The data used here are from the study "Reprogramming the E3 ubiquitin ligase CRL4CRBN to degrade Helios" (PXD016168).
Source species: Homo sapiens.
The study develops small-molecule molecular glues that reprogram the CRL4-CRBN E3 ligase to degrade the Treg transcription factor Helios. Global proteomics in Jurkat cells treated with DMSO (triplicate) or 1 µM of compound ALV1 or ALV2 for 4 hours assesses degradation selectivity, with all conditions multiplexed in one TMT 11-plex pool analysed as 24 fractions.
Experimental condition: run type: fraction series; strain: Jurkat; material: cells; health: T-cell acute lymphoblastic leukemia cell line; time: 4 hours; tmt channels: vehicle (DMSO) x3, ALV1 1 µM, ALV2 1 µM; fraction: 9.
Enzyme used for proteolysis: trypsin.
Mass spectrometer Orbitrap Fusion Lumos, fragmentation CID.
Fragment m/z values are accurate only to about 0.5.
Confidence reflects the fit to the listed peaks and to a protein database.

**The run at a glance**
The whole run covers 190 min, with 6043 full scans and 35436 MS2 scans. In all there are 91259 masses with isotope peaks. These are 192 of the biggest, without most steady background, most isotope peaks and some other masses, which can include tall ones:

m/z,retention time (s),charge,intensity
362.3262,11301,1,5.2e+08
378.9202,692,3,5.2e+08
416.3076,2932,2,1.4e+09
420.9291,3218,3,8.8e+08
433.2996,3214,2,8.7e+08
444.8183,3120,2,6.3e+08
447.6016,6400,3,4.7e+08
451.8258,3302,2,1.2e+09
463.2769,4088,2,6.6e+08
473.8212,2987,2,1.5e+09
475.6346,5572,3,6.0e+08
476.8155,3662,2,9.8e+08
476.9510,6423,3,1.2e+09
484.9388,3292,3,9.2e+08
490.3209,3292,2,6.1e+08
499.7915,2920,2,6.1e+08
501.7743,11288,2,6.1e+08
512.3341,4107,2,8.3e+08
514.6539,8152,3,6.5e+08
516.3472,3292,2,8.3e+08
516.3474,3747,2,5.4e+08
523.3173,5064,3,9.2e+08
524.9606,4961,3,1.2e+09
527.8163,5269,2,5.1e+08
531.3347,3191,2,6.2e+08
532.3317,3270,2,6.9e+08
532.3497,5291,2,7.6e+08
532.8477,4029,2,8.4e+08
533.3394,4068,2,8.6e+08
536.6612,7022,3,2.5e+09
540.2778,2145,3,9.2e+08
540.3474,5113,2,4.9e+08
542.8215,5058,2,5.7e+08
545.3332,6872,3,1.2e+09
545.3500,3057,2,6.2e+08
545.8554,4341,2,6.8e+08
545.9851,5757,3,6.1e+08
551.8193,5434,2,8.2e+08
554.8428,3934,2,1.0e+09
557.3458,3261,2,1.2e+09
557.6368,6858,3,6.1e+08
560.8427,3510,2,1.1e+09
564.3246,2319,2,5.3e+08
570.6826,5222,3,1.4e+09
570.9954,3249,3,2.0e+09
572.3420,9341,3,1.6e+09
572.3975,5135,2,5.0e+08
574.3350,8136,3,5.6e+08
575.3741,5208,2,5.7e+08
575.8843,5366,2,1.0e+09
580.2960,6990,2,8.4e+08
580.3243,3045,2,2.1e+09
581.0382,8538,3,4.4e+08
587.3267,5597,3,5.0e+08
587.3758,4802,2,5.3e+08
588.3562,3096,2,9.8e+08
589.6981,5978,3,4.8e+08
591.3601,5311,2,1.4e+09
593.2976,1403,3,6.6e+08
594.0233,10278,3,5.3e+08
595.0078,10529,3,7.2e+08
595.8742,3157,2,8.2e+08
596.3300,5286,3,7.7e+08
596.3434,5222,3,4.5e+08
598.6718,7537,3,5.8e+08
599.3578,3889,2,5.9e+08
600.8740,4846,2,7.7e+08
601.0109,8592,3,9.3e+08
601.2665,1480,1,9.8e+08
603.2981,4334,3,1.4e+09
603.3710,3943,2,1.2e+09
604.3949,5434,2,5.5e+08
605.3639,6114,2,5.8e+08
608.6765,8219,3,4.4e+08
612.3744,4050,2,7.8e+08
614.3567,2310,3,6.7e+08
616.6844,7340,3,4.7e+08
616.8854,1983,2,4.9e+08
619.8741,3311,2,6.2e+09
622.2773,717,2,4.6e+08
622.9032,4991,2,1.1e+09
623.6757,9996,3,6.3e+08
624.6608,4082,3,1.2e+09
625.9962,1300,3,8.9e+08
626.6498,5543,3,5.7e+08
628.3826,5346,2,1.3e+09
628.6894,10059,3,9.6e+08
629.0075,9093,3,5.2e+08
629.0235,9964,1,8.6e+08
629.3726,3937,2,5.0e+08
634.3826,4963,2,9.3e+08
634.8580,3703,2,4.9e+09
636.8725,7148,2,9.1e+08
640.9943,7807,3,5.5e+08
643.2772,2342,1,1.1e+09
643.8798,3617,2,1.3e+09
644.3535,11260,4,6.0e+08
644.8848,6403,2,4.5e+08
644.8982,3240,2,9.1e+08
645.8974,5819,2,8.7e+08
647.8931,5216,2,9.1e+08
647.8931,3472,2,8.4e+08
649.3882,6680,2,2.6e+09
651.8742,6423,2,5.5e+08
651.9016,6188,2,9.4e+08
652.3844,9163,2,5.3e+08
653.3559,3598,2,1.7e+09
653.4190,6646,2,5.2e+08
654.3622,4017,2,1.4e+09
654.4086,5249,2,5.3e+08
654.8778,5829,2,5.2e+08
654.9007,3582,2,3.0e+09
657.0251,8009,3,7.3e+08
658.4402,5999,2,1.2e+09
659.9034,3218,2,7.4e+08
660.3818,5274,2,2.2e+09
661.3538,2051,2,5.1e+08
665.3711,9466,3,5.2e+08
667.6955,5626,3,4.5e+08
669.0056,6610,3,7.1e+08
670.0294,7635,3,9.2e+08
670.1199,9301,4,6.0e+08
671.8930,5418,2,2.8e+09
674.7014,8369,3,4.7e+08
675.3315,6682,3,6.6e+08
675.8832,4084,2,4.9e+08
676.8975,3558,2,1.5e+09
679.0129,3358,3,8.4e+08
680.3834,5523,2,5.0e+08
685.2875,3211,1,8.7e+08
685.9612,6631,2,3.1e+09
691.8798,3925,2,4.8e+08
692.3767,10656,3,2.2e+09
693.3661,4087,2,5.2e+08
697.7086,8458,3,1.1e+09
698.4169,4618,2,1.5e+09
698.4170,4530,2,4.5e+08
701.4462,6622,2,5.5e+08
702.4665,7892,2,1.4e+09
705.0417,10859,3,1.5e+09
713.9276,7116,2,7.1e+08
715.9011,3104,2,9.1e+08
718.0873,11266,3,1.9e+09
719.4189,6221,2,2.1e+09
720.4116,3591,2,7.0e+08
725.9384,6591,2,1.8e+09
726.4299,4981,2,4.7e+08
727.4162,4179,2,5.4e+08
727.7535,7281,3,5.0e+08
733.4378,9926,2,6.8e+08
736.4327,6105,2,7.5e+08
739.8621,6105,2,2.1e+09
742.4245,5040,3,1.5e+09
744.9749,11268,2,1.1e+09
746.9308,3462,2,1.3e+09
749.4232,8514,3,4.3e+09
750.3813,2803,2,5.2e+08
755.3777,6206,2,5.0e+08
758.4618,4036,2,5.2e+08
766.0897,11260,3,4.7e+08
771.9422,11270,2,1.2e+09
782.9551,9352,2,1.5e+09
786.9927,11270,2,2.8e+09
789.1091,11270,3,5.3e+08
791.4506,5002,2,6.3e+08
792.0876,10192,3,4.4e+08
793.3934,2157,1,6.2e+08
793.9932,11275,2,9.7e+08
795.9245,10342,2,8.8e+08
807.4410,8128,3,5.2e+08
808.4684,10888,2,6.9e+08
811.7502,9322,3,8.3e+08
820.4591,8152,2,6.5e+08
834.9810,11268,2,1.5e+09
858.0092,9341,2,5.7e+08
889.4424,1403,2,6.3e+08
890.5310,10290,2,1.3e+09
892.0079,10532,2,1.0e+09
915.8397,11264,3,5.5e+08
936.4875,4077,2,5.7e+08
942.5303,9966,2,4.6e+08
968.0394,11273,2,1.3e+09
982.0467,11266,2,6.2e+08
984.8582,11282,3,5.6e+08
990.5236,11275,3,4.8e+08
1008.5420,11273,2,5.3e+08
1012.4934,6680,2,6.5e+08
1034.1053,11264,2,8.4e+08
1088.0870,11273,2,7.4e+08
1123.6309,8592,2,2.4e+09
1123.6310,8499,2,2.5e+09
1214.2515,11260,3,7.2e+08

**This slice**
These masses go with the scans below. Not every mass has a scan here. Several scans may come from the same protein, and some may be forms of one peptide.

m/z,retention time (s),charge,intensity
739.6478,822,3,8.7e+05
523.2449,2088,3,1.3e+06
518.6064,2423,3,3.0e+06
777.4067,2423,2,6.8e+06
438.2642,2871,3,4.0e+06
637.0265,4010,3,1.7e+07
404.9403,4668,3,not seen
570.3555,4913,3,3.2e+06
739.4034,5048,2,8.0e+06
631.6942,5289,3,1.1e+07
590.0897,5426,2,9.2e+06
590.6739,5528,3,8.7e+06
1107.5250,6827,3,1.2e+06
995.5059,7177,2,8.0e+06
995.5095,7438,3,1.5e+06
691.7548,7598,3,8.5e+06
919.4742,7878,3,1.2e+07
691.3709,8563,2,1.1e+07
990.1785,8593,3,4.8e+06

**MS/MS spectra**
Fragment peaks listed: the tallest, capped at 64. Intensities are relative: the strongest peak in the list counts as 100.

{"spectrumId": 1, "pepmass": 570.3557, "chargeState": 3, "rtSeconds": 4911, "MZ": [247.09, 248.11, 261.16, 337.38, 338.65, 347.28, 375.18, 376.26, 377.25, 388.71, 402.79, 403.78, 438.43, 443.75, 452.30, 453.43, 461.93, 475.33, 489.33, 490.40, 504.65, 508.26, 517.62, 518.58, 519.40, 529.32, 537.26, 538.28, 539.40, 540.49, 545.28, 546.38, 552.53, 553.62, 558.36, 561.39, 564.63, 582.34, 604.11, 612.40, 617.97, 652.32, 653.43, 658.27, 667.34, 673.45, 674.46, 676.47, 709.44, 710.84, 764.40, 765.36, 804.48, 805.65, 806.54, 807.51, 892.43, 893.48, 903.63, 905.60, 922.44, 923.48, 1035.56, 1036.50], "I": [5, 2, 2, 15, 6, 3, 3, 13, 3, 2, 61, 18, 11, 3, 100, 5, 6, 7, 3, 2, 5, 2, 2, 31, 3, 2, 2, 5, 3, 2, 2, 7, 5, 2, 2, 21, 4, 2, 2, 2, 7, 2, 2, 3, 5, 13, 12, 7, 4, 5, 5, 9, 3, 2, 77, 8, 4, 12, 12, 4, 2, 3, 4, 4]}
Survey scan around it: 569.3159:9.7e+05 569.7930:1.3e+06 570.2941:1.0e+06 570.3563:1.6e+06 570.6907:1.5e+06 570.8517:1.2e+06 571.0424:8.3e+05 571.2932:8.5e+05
Shortlist: {"[+229.1629]-VPLHQVPYAVK[+229.1629]": 0.99}
Protein: Nucleolar protein 6 (NOL6, Q9H6R4)
Peaks accounted for: 376.26 -> y1, 377.25 -> y1 13C, 402.79 -> b5²⁺, 452.30 -> b6²⁺, 475.33 -> y2, 529.32 -> y3-NH3, 546.38 -> y3, 617.97 -> b9²⁺, 676.47 -> b4, 709.44 -> y4, 804.48 -> b5, 805.65 -> b5 13C, 806.54 -> y5, 807.51 -> y5 13C, 903.63 -> b6, 905.60 -> y6

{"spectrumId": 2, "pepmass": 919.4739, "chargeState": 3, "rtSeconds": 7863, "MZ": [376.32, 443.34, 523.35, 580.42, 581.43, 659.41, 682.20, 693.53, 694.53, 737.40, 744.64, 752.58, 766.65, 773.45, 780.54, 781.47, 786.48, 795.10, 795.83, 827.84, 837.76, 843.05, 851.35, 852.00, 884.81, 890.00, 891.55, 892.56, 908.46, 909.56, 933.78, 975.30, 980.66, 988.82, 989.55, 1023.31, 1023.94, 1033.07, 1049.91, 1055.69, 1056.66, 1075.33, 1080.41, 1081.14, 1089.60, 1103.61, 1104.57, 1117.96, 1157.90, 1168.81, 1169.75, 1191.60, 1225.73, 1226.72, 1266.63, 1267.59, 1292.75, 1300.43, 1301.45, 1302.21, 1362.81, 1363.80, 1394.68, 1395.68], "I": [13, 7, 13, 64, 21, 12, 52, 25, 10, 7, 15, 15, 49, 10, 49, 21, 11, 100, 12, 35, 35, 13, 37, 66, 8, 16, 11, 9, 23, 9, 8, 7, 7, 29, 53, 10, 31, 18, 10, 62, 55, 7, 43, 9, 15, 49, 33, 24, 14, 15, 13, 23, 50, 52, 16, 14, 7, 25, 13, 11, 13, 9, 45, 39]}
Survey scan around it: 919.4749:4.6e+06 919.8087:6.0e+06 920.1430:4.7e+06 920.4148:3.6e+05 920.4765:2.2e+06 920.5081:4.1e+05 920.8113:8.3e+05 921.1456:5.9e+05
Shortlist: {"[+229.1629]-NVSENSQDYQHGIFQSIGFK[+229.1629]": 0.99}
Protein: tRNA dimethylallyltransferase (TRIT1, Q9H3H1)
Peaks accounted for: 376.32 -> y1, 443.34 -> b2, 523.35 -> y2, 580.42 -> y3, 581.43 -> y3 13C, 659.41 -> b4, 682.20 -> y10²⁺, 693.53 -> y4, 694.53 -> y4 13C, 766.65 -> b11²⁺, 773.45 -> b5, 780.54 -> y5, 781.47 -> y5 13C, 795.10 -> b12²⁺, 827.84 -> y12²⁺, 851.35 -> b13²⁺, 891.55 -> y6-NH3, 908.46 -> y6, 909.56 -> y6 13C, 1049.91 -> y16²⁺, 1055.69 -> y7, 1103.61 -> b8, 1104.57 -> b8 13C, 1117.96 -> b18²⁺, 1157.90 -> y18²⁺, 1168.81 -> y8, 1169.75 -> y8 13C, 1225.73 -> y9, 1266.63 -> b9, 1267.59 -> b9 13C, 1362.81 -> y10, 1363.80 -> y10 13C, 1394.68 -> b10, 1395.68 -> b10 13C

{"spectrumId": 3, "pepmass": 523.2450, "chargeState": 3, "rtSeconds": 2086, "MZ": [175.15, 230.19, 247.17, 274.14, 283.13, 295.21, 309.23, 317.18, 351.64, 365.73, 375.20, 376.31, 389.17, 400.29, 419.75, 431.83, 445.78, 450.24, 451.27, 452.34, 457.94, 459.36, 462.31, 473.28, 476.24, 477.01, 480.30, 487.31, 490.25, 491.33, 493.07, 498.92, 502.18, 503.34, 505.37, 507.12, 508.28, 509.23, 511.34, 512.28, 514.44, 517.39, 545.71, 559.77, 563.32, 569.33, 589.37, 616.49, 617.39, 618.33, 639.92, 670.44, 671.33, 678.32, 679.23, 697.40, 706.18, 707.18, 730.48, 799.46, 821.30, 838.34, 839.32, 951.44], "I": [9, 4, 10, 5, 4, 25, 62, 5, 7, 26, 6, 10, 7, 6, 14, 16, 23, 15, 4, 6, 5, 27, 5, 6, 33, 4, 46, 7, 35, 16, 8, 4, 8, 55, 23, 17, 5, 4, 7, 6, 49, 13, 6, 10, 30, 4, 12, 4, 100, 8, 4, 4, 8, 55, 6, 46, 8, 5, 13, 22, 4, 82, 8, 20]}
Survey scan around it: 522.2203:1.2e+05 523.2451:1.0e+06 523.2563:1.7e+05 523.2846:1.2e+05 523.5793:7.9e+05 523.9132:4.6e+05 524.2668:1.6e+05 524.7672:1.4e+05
Shortlist: {"[+229.1629]-SYHLC[+57.0215]DLC[+57.0215]DR": 0.99}
Protein: tRNA dimethylallyltransferase (TRIT1, Q9H3H1)
Peaks accounted for: 175.15 -> y1, 309.23 -> b3²⁺, 317.18 -> b1, 365.73 -> b4²⁺, 419.75 -> y6²⁺, 445.78 -> b5²⁺, 450.24 -> y3, 451.27 -> y3 13C, 452.34 -> a2, 462.31 -> b2-H2O, 476.24 -> y7²⁺, 480.30 -> b2, 503.34 -> b6²⁺, 517.39 -> parent-H2O³⁺, 559.77 -> b7²⁺, 563.32 -> y4, 589.37 -> a3, 617.39 -> b3, 618.33 -> b3 13C, 639.92 -> b8²⁺, 678.32 -> y5, 679.23 -> y5 13C, 697.40 -> b9²⁺, 730.48 -> b4, 821.30 -> y6-NH3, 838.34 -> y6, 839.32 -> y6 13C, 951.44 -> y7

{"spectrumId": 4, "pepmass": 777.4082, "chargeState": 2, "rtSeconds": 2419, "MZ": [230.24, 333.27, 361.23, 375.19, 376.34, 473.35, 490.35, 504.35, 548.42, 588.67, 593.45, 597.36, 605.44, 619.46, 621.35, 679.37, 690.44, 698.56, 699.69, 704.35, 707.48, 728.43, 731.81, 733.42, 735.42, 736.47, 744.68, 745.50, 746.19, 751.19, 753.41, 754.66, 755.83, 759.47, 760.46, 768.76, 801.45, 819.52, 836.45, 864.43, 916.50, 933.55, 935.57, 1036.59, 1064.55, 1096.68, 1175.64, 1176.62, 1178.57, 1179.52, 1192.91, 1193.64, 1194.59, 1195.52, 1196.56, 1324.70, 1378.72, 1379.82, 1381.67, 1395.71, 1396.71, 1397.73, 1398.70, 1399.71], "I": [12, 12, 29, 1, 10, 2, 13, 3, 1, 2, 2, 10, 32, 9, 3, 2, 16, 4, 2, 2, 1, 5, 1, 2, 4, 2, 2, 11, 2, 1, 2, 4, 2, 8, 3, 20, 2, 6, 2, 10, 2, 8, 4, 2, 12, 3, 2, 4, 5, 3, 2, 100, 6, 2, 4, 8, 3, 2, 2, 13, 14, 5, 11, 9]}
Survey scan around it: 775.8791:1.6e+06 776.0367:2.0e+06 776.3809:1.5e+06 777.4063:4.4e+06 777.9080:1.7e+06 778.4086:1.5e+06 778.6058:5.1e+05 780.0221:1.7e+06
Shortlist: {"[+229.1629]-MPYNEAENK[+229.1629]": 0.99}
Protein: tRNA dimethylallyltransferase (TRIT1, Q9H3H1)
Peaks accounted for: 333.27 -> a1, 361.23 -> b1, 376.34 -> y1, 490.35 -> y2, 593.45 -> a3, 597.36 -> y8²⁺, 619.46 -> y3, 621.35 -> b3, 690.44 -> y4, 735.42 -> b4, 736.47 -> b4 13C, 768.76 -> parent-H2O²⁺, 801.45 -> y5-H2O, 819.52 -> y5, 836.45 -> a5, 864.43 -> b5, 933.55 -> y6, 935.57 -> b6, 1064.55 -> b7, 1096.68 -> y7, 1175.64 -> y8-H2O, 1176.62 -> y8-NH3, 1178.57 -> b8, 1179.52 -> b8 13C, 1193.64 -> y8, 1194.59 -> y8 13C

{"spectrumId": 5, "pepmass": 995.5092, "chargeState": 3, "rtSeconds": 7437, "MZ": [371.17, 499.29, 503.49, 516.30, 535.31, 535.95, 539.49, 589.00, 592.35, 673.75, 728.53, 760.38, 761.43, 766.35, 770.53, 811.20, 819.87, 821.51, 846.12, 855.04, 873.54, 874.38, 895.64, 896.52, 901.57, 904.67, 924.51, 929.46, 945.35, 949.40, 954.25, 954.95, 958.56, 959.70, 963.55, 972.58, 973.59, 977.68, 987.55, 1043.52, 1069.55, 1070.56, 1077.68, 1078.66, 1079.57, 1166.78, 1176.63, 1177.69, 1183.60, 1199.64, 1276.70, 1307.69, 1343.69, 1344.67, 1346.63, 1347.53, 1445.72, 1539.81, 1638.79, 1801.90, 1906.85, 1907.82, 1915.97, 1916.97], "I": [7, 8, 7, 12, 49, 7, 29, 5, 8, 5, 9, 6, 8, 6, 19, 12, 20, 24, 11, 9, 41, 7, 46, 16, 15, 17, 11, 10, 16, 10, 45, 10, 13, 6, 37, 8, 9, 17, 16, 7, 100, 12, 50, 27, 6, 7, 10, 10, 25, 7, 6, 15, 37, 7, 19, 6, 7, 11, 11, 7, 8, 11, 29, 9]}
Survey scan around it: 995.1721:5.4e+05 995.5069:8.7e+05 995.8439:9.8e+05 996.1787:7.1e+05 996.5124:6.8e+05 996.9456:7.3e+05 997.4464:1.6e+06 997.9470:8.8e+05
Shortlist: {"[+229.1629]-TGQPFINPDGSPVVYNPPM[+15.9949]TQQPVR": 0.99}
Protein: R3H domain-containing protein 1 (R3HDM1, Q15032)
Peaks accounted for: 371.17 -> y3, 516.30 -> b3, 535.31 -> y9²⁺, 592.35 -> y10²⁺, 673.75 -> y11²⁺, 728.53 -> y6, 760.38 -> b5, 761.43 -> b13-H2O²⁺, 770.53 -> b13²⁺, 811.20 -> b14-H2O²⁺, 819.87 -> b14²⁺, 821.51 -> y14²⁺, 873.54 -> b6, 874.38 -> b6 13C, 901.57 -> b15²⁺, 949.40 -> b16-H2O²⁺, 958.56 -> b16²⁺, 972.58 -> y8, 987.55 -> b7, 1069.55 -> y9, 1070.56 -> y9 13C, 1177.69 -> y21-H2O²⁺, 1183.60 -> y10, 1199.64 -> b9, 1307.69 -> b22²⁺, 1343.69 -> b11, 1344.67 -> b11 13C, 1346.63 -> y11, 1347.53 -> y11 13C, 1445.72 -> y12, 1539.81 -> b13, 1638.79 -> b14, 1801.90 -> b15, 1915.97 -> b16, 1916.97 -> b16 13C

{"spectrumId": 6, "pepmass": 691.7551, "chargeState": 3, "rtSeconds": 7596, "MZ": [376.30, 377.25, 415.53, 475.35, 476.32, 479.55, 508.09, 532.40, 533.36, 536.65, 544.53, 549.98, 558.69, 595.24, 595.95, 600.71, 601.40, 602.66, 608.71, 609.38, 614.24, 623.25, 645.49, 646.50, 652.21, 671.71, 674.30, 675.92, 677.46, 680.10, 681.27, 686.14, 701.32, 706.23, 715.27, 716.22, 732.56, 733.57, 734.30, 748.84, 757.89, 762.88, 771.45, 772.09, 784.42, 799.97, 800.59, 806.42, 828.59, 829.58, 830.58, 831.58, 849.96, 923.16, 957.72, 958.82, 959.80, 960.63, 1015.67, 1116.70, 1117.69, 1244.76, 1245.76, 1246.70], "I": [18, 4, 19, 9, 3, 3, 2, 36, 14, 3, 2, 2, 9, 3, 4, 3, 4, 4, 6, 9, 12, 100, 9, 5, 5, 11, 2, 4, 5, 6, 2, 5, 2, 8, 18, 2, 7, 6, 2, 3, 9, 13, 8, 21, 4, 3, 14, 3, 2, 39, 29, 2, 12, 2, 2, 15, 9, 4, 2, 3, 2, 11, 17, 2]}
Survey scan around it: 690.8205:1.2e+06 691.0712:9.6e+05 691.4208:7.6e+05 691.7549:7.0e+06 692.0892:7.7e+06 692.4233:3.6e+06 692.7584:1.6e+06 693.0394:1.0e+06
Shortlist: {"[+229.1629]-IRPTFIGTEPSLGVK[+229.1629]": 0.99}
Protein: Branched-chain-amino-acid aminotransferase, cytosolic (BCAT1, P54687)
Peaks accounted for: 376.30 -> y1, 377.25 -> y1 13C, 415.53 -> y6²⁺, 475.35 -> y2, 476.32 -> y2 13C, 532.40 -> y3, 533.36 -> y3 13C, 558.69 -> b8²⁺ or y9²⁺, 623.25 -> b9²⁺, 645.49 -> y4, 646.50 -> y4 13C, 671.71 -> b10²⁺, 706.23 -> b11-H2O²⁺, 715.27 -> b11²⁺, 732.56 -> y5, 771.45 -> b12²⁺, 799.97 -> b13²⁺, 829.58 -> y6, 849.96 -> b14²⁺, 957.72 -> b6, 1116.70 -> y9, 1117.69 -> y9 13C, 1244.76 -> b9

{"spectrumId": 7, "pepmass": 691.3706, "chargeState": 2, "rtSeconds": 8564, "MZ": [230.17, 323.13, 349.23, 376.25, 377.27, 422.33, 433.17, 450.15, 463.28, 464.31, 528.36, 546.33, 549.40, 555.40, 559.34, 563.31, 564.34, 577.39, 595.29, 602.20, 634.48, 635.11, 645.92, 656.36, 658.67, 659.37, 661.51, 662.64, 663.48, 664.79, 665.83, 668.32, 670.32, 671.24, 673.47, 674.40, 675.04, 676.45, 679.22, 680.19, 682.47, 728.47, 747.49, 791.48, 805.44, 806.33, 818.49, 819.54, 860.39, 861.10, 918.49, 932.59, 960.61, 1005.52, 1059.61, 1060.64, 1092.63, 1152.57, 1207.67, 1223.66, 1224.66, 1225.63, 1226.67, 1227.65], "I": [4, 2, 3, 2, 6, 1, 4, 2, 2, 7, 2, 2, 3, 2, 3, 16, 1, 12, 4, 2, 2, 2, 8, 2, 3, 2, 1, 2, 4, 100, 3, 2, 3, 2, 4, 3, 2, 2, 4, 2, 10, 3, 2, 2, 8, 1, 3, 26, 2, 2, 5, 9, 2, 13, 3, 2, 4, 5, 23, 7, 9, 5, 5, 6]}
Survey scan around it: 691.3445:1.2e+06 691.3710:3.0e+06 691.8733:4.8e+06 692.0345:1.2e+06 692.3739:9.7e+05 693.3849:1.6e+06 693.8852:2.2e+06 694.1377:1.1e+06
Shortlist: {"[+229.1629]-FSILEIC[+57.0215]DR": 0.99}
Protein: Transducin-like enhancer protein 2 (TLE2, Q04725)
Peaks accounted for: 349.23 -> a1, 377.27 -> b1, 433.17 -> y3-NH3, 450.15 -> y3, 464.31 -> b2, 549.40 -> a3, 559.34 -> b3-H2O, 563.31 -> y4, 564.34 -> y4 13C, 577.39 -> b3, 673.47 -> b4-NH3, 682.47 -> parent-H2O²⁺, 791.48 -> a5, 805.44 -> y6, 806.33 -> y6 13C, 819.54 -> b5, 918.49 -> y7, 932.59 -> b6, 1005.52 -> y8, 1092.63 -> b7, 1207.67 -> b8

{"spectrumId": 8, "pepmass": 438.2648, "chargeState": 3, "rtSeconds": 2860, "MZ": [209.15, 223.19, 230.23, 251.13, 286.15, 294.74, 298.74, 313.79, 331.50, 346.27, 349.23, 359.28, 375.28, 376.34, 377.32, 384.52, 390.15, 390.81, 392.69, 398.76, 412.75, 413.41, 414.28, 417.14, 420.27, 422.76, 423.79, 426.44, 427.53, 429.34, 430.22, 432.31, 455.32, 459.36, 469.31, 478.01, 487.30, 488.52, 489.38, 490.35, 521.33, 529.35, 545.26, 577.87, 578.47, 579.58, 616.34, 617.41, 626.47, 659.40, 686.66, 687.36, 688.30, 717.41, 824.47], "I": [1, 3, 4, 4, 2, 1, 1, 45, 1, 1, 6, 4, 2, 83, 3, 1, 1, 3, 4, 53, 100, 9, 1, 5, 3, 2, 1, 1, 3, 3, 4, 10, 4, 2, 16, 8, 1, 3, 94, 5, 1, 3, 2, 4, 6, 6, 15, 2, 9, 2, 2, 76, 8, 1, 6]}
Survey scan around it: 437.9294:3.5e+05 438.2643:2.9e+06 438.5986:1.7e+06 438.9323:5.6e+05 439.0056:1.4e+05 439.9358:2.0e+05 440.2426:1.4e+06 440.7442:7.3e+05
Shortlist: {"[+229.1629]-EWAAHIK[+229.1629]": 0.99}
Protein: tRNA dimethylallyltransferase (TRIT1, Q9H3H1)
Peaks accounted for: 313.79 -> y3²⁺, 349.23 -> y4²⁺, 376.34 -> y1, 377.32 -> y1 13C, 412.75 -> b5²⁺, 432.31 -> parent-H2O³⁺, 469.31 -> b6²⁺, 478.01 -> y6²⁺, 489.38 -> y2, 490.35 -> y2 13C, 545.26 -> b2, 616.34 -> b3, 617.41 -> b3 13C, 626.47 -> y3, 687.36 -> b4, 688.30 -> b4 13C, 824.47 -> b5

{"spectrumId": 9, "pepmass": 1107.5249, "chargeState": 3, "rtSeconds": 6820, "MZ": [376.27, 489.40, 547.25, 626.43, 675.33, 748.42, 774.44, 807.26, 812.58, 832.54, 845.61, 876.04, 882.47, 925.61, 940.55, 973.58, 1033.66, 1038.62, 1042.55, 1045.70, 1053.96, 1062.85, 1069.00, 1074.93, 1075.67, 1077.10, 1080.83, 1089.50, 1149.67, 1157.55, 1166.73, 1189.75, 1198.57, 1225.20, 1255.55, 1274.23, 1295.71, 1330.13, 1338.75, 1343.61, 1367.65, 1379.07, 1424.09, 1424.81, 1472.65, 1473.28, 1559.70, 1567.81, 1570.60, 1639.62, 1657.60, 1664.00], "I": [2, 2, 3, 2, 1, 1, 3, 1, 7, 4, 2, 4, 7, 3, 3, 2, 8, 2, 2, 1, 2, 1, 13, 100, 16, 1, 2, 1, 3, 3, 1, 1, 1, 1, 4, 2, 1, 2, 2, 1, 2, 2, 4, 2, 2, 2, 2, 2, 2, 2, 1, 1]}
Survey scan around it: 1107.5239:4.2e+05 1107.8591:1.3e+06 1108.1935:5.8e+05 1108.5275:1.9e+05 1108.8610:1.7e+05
Shortlist: {"[+229.1629]-DSDQVAQS[+79.9663]DGEESPAAEEQLLGEHIK[+229.1629]": 0.98}
Protein: Protein transport protein Sec31A (SEC31A, O94979)
Peaks accounted for: 547.25 -> b3, 626.43 -> y3, 675.33 -> b4, 774.44 -> b5, 812.58 -> y5, 832.54 -> y13²⁺, 845.61 -> b6, 876.04 -> y14²⁺, 925.61 -> y6, 973.58 -> b7, 1033.66 -> y17²⁺, 1042.55 -> b8-H3PO4, 1069.00 -> b18-H2O²⁺, 1074.93 -> parent-H3PO4³⁺, 1157.55 -> b9-H3PO4, 1255.55 -> b9, 1343.61 -> b11-H3PO4, 1424.09 -> b25-H3PO4²⁺, 1472.65 -> b12-H3PO4, 1559.70 -> b13-H3PO4, 1639.62 -> b13-H2O, 1664.00 -> y13

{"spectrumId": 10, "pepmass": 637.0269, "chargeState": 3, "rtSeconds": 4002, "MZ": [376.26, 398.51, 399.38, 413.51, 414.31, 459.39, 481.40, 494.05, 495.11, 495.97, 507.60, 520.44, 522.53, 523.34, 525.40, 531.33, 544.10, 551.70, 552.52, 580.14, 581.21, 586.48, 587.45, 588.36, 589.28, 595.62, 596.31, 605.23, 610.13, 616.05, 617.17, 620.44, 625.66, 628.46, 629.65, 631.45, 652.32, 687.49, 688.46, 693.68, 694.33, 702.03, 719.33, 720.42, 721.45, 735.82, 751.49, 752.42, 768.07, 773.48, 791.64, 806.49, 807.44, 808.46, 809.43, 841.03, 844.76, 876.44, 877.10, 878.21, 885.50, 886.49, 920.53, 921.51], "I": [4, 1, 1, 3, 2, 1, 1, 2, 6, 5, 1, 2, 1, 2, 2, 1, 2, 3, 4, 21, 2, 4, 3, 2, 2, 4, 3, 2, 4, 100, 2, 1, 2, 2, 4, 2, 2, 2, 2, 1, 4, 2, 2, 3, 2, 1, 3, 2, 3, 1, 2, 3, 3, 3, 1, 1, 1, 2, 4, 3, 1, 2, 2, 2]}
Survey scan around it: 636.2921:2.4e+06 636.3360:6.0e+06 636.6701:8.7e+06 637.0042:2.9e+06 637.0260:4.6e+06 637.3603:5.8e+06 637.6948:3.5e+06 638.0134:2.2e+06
Shortlist: {"[+229.1629]-RPLNIYGDVEM[+15.9949]K[+229.1629]": 0.90}
Protein: Bromodomain-containing protein 1 (BRD1, O95696)
Peaks accounted for: 523.34 -> y2, 580.14 -> b8²⁺, 596.31 -> b3, 751.49 -> y4, 752.42 -> y4 13C, 806.49 -> b5-NH3

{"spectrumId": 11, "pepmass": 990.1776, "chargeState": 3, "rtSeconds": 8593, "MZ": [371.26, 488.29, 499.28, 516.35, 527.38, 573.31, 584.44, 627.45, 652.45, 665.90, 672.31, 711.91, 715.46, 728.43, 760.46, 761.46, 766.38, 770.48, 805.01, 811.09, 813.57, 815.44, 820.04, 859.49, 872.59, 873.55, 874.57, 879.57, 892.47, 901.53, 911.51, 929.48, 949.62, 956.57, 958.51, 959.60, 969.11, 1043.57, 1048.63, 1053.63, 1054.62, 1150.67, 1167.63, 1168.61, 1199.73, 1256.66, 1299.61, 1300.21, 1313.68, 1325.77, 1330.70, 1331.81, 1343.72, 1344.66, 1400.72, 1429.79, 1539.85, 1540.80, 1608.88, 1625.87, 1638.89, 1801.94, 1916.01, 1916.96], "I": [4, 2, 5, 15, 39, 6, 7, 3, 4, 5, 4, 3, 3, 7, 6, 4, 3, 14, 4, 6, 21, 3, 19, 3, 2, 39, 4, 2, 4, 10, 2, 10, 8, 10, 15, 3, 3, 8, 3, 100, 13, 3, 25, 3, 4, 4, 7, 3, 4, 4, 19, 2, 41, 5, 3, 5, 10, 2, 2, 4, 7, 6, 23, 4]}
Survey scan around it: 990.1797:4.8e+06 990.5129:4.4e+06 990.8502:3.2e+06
Relative to scan 5, this peptide measures about 15.99 Da lighter. The peaks in common include that scan's b14, b14²⁺, b15, b15²⁺, b16, b16²⁺, y3 and y6. Moved by the same mass, divided by the ion's charge: that scan's b22²⁺ to 1299.61, y8 to 956.57, y9 to 1053.63, y9²⁺ to 527.38, y10 to 1167.63.
Shortlist: {"[+229.1629]-TGQPFINPDGSPVVYNPPMTQQPVR": 0.99}
Protein: R3H domain-containing protein 1 (R3HDM1, Q15032)
Peaks accounted for: 371.26 -> y3, 488.29 -> a3, 516.35 -> b3, 527.38 -> y9²⁺, 584.44 -> y10²⁺, 627.45 -> y5, 665.90 -> y11²⁺, 711.91 -> b12-H2O²⁺, 715.46 -> y12²⁺, 728.43 -> y6, 760.46 -> b5, 770.48 -> b13²⁺, 811.09 -> b14-H2O²⁺, 813.57 -> y14²⁺, 820.04 -> b14²⁺, 859.49 -> y7, 873.55 -> b6, 874.57 -> b6 13C, 892.47 -> b15-H2O²⁺, 901.53 -> b15²⁺, 949.62 -> b16-H2O²⁺, 956.57 -> y8, 958.51 -> b16²⁺, 1048.63 -> y19²⁺, 1053.63 -> y9, 1054.62 -> y9 13C, 1150.67 -> y10-NH3, 1167.63 -> y10, 1168.61 -> y10 13C, 1199.73 -> b9, 1256.66 -> b10, 1299.61 -> b22²⁺, 1313.68 -> y11-NH3, 1325.77 -> b11-H2O, 1330.70 -> y11, 1331.81 -> y11 13C, 1343.72 -> b11, 1344.66 -> b11 13C, 1429.79 -> y12, 1539.85 -> b13, 1540.80 -> b13 13C, 1608.88 -> y14-NH3, 1625.87 -> y14, 1638.89 -> b14, 1801.94 -> b15, 1916.01 -> b16, 1916.96 -> b16 13C

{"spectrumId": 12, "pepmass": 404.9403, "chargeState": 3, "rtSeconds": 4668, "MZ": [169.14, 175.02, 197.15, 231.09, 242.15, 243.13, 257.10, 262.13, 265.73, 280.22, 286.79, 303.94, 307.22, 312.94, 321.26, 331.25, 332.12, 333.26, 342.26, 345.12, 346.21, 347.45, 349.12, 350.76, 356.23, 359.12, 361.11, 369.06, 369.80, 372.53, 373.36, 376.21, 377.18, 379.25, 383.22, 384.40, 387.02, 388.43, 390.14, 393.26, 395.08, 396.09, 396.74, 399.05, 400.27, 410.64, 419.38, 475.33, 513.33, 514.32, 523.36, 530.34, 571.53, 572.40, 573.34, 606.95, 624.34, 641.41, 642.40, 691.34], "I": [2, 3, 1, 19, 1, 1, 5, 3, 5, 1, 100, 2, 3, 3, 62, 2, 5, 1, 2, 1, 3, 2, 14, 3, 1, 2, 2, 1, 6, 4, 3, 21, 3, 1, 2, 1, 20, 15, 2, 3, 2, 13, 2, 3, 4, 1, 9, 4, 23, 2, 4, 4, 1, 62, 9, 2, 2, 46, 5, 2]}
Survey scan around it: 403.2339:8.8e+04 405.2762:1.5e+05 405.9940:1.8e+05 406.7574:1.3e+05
Shortlist: {"[+229.1629]-GLLQPVK[+229.1629]": 0.99}
Protein: Nucleolar protein 6 (NOL6, Q9H6R4)
Peaks accounted for: 286.79 -> y3²⁺, 321.26 -> b4²⁺, 350.76 -> y4²⁺, 369.80 -> b5²⁺, 376.21 -> y1, 377.18 -> y1 13C, 400.27 -> b2, 419.38 -> b6²⁺, 475.33 -> y2, 513.33 -> b3, 514.32 -> b3 13C, 572.40 -> y3, 573.34 -> y3 13C, 641.41 -> b4, 642.40 -> b4 13C

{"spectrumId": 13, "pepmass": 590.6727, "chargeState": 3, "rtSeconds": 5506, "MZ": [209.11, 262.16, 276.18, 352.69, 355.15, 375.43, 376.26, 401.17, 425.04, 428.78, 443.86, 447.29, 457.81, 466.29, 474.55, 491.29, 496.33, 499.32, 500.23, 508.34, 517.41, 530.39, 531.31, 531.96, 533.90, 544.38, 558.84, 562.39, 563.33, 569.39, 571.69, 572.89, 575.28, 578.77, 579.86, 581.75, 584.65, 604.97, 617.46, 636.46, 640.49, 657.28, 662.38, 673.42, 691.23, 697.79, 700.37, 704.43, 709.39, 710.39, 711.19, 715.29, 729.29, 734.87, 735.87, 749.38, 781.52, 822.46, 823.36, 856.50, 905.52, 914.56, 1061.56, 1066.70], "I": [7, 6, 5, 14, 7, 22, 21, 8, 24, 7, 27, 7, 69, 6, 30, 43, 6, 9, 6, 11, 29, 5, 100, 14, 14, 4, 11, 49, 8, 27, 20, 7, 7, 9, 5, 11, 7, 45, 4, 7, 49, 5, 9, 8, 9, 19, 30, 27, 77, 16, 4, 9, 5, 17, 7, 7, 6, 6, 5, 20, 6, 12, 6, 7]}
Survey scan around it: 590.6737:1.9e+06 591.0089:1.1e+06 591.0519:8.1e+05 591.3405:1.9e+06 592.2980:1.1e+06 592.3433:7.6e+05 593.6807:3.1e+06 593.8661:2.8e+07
Shortlist: unknown

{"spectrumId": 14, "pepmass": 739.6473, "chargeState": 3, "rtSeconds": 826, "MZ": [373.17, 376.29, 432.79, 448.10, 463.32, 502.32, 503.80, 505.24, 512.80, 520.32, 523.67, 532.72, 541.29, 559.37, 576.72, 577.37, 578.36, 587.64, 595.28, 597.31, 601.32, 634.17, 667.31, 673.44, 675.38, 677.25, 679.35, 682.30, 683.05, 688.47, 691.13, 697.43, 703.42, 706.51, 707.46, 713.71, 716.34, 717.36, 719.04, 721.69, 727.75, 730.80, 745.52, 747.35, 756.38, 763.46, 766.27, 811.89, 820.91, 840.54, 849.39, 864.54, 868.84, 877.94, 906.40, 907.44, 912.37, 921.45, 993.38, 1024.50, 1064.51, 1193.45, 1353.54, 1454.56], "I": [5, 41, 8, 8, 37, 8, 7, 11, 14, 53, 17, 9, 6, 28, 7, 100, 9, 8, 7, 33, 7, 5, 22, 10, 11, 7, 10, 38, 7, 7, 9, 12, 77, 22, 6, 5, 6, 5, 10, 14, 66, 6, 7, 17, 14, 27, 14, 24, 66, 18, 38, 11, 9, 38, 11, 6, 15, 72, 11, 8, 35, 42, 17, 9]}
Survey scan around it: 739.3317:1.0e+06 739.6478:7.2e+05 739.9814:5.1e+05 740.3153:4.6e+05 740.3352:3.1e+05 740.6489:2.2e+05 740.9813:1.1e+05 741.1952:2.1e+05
Shortlist: {"[+229.1629]-DC[+57.0215]SN[-17.0265]GC[+57.0215]SAEC[+57.0215]TGEGGSK[+229.1629]": 0.70}
Protein: Branched-chain-amino-acid aminotransferase, cytosolic (BCAT1, P54687), if the peptide is right
Peaks accounted for: 376.29 -> y1, 432.79 -> y7²⁺, 463.32 -> y2, 502.32 -> y3-H2O, 503.80 -> y8-H2O²⁺, 505.24 -> b2, 512.80 -> y8²⁺, 520.32 -> y3, 523.67 -> b8-H2O²⁺, 532.72 -> b8²⁺, 559.37 -> y4-H2O, 577.37 -> y4, 578.36 -> y4 13C, 597.31 -> b9²⁺, 677.25 -> b10²⁺, 688.47 -> y5-H2O, 706.51 -> y5, 707.46 -> y5 13C, 719.04 -> b11-H2O²⁺, 727.75 -> b11²⁺, 745.52 -> y6-H2O, 747.35 -> b12-H2O²⁺, 763.46 -> y6, 811.89 -> b13-H2O²⁺, 820.91 -> b13²⁺, 840.54 -> b14-H2O²⁺, 849.39 -> b14²⁺, 864.54 -> y7, 868.84 -> b15-H2O²⁺, 877.94 -> b15²⁺, 906.40 -> b6, 907.44 -> b6 13C, 912.37 -> b16-H2O²⁺, 921.45 -> b16²⁺, 993.38 -> b7, 1024.50 -> y8, 1064.51 -> b8, 1193.45 -> b9, 1353.54 -> b10, 1454.56 -> b11

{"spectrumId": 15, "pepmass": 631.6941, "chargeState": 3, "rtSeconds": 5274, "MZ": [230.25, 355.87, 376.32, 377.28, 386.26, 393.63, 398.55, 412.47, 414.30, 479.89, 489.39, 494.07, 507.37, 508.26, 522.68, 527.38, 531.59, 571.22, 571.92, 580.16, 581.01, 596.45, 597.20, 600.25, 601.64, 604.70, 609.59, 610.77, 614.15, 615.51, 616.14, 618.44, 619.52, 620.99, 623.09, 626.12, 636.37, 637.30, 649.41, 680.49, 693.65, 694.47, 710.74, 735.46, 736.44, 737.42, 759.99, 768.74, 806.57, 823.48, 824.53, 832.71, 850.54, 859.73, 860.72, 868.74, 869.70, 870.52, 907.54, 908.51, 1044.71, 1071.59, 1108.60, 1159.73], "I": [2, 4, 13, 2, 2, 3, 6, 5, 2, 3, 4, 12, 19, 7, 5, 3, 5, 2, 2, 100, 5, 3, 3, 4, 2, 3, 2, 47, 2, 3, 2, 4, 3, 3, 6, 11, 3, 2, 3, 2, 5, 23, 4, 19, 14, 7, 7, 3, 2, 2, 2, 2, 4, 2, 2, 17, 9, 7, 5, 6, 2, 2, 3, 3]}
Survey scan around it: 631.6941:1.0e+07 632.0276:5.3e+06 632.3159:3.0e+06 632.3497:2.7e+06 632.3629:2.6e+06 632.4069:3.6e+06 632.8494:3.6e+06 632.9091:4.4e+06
Compared with scan 10, the neutral mass is about 16.00 Da lighter. The peaks in common include scan 10's b3 and b8²⁺. Moved by the same mass: that scan's y2 to 507.37, y4 to 735.46.
Shortlist: {"[+229.1629]-RPLNIYGDVEMK[+229.1629]": 0.99}
Protein: Bromodomain-containing protein 1 (BRD1, O95696)
Peaks accounted for: 376.32 -> y1, 377.28 -> y1 13C, 489.39 -> y2-H2O, 494.07 -> b6²⁺, 507.37 -> y2, 508.26 -> y2 13C, 580.16 -> b8²⁺, 596.45 -> b3, 618.44 -> y3-H2O, 626.12 -> parent-H2O³⁺, 636.37 -> y3, 649.41 -> y9²⁺, 735.46 -> y4, 823.48 -> b5, 850.54 -> y5, 907.54 -> y6

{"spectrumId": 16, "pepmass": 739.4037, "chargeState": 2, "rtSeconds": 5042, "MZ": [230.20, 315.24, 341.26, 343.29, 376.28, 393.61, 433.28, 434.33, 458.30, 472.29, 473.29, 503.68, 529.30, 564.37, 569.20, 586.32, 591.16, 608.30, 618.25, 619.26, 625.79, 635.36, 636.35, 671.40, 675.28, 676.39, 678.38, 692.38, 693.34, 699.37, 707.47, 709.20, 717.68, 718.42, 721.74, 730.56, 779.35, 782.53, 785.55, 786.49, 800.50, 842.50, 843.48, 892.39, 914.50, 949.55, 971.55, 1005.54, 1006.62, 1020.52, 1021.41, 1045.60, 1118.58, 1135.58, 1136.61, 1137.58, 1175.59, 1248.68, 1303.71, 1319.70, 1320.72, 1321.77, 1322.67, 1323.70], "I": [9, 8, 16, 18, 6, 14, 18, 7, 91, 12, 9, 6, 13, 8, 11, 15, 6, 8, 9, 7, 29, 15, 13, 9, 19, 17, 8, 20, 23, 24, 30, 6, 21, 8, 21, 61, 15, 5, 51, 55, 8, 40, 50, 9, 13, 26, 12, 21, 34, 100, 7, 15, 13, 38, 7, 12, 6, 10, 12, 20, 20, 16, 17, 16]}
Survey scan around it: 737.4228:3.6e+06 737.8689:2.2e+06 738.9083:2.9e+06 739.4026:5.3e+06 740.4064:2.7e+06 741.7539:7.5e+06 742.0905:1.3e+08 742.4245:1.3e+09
Shortlist: {"[+229.1629]-LDAGLTNGFGGAR": 0.99}
Protein: Bromodomain-containing protein 1 (BRD1, O95696)
Peaks accounted for: 315.24 -> a1, 343.29 -> b1, 458.30 -> b2, 529.30 -> b3, 564.37 -> y6, 586.32 -> b4, 671.40 -> a5, 678.38 -> y7, 699.37 -> b5, 730.56 -> parent-H2O²⁺, 779.35 -> y8, 782.53 -> b6-H2O, 800.50 -> b6, 892.39 -> y9, 914.50 -> b7, 949.55 -> y10, 971.55 -> b8, 1020.52 -> y11, 1021.41 -> y11 13C, 1118.58 -> b9, 1135.58 -> y12, 1136.61 -> y12 13C, 1175.59 -> b10, 1303.71 -> b12

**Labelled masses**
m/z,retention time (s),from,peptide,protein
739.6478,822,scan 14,[+229.1629]-DC[+57.0215]SN[-17.0265]GC[+57.0215]SAEC[+57.0215]TGEGGSK[+229.1629] (uncertain),"BCAT1, if the peptide is right"
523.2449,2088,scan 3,[+229.1629]-SYHLC[+57.0215]DLC[+57.0215]DR,TRIT1
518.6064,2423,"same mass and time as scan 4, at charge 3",[+229.1629]-MPYNEAENK[+229.1629],TRIT1
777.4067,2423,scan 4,[+229.1629]-MPYNEAENK[+229.1629],TRIT1
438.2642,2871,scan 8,[+229.1629]-EWAAHIK[+229.1629],TRIT1
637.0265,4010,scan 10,[+229.1629]-RPLNIYGDVEM[+15.9949]K[+229.1629],BRD1
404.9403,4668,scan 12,[+229.1629]-GLLQPVK[+229.1629],NOL6
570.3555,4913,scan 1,[+229.1629]-VPLHQVPYAVK[+229.1629],NOL6
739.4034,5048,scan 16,[+229.1629]-LDAGLTNGFGGAR,BRD1
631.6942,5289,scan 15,[+229.1629]-RPLNIYGDVEMK[+229.1629],BRD1
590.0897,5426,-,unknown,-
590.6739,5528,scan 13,unknown,-
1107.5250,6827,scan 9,[+229.1629]-DSDQVAQS[+79.9663]DGEESPAAEEQLLGEHIK[+229.1629],SEC31A
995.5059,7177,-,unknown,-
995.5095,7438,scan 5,[+229.1629]-TGQPFINPDGSPVVYNPPM[+15.9949]TQQPVR,R3HDM1
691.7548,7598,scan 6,[+229.1629]-IRPTFIGTEPSLGVK[+229.1629],BCAT1
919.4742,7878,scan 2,[+229.1629]-NVSENSQDYQHGIFQSIGFK[+229.1629],TRIT1
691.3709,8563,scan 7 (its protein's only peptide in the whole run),[+229.1629]-FSILEIC[+57.0215]DR,TLE2 (rests on one peptide)
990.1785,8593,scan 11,[+229.1629]-TGQPFINPDGSPVVYNPPMTQQPVR,R3HDM1

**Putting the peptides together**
- Scans 1 and 12: 2 peptides of Nucleolar protein 6 (NOL6, Q9H6R4). These scans cover residues 48-54 and 139-149 of its 1146 residues.
- Scans 2, 3, 4 and 8: 4 peptides of tRNA dimethylallyltransferase (TRIT1, Q9H3H1). These scans cover residues 267-286, 383-391, 393-402 and 409-415 of its 467 residues.
- Scans 10, 15 and 16: 2 peptides of Bromodomain-containing protein 1 (BRD1, O95696). These scans cover residues 396-407 and 819-831 of its 1058 residues.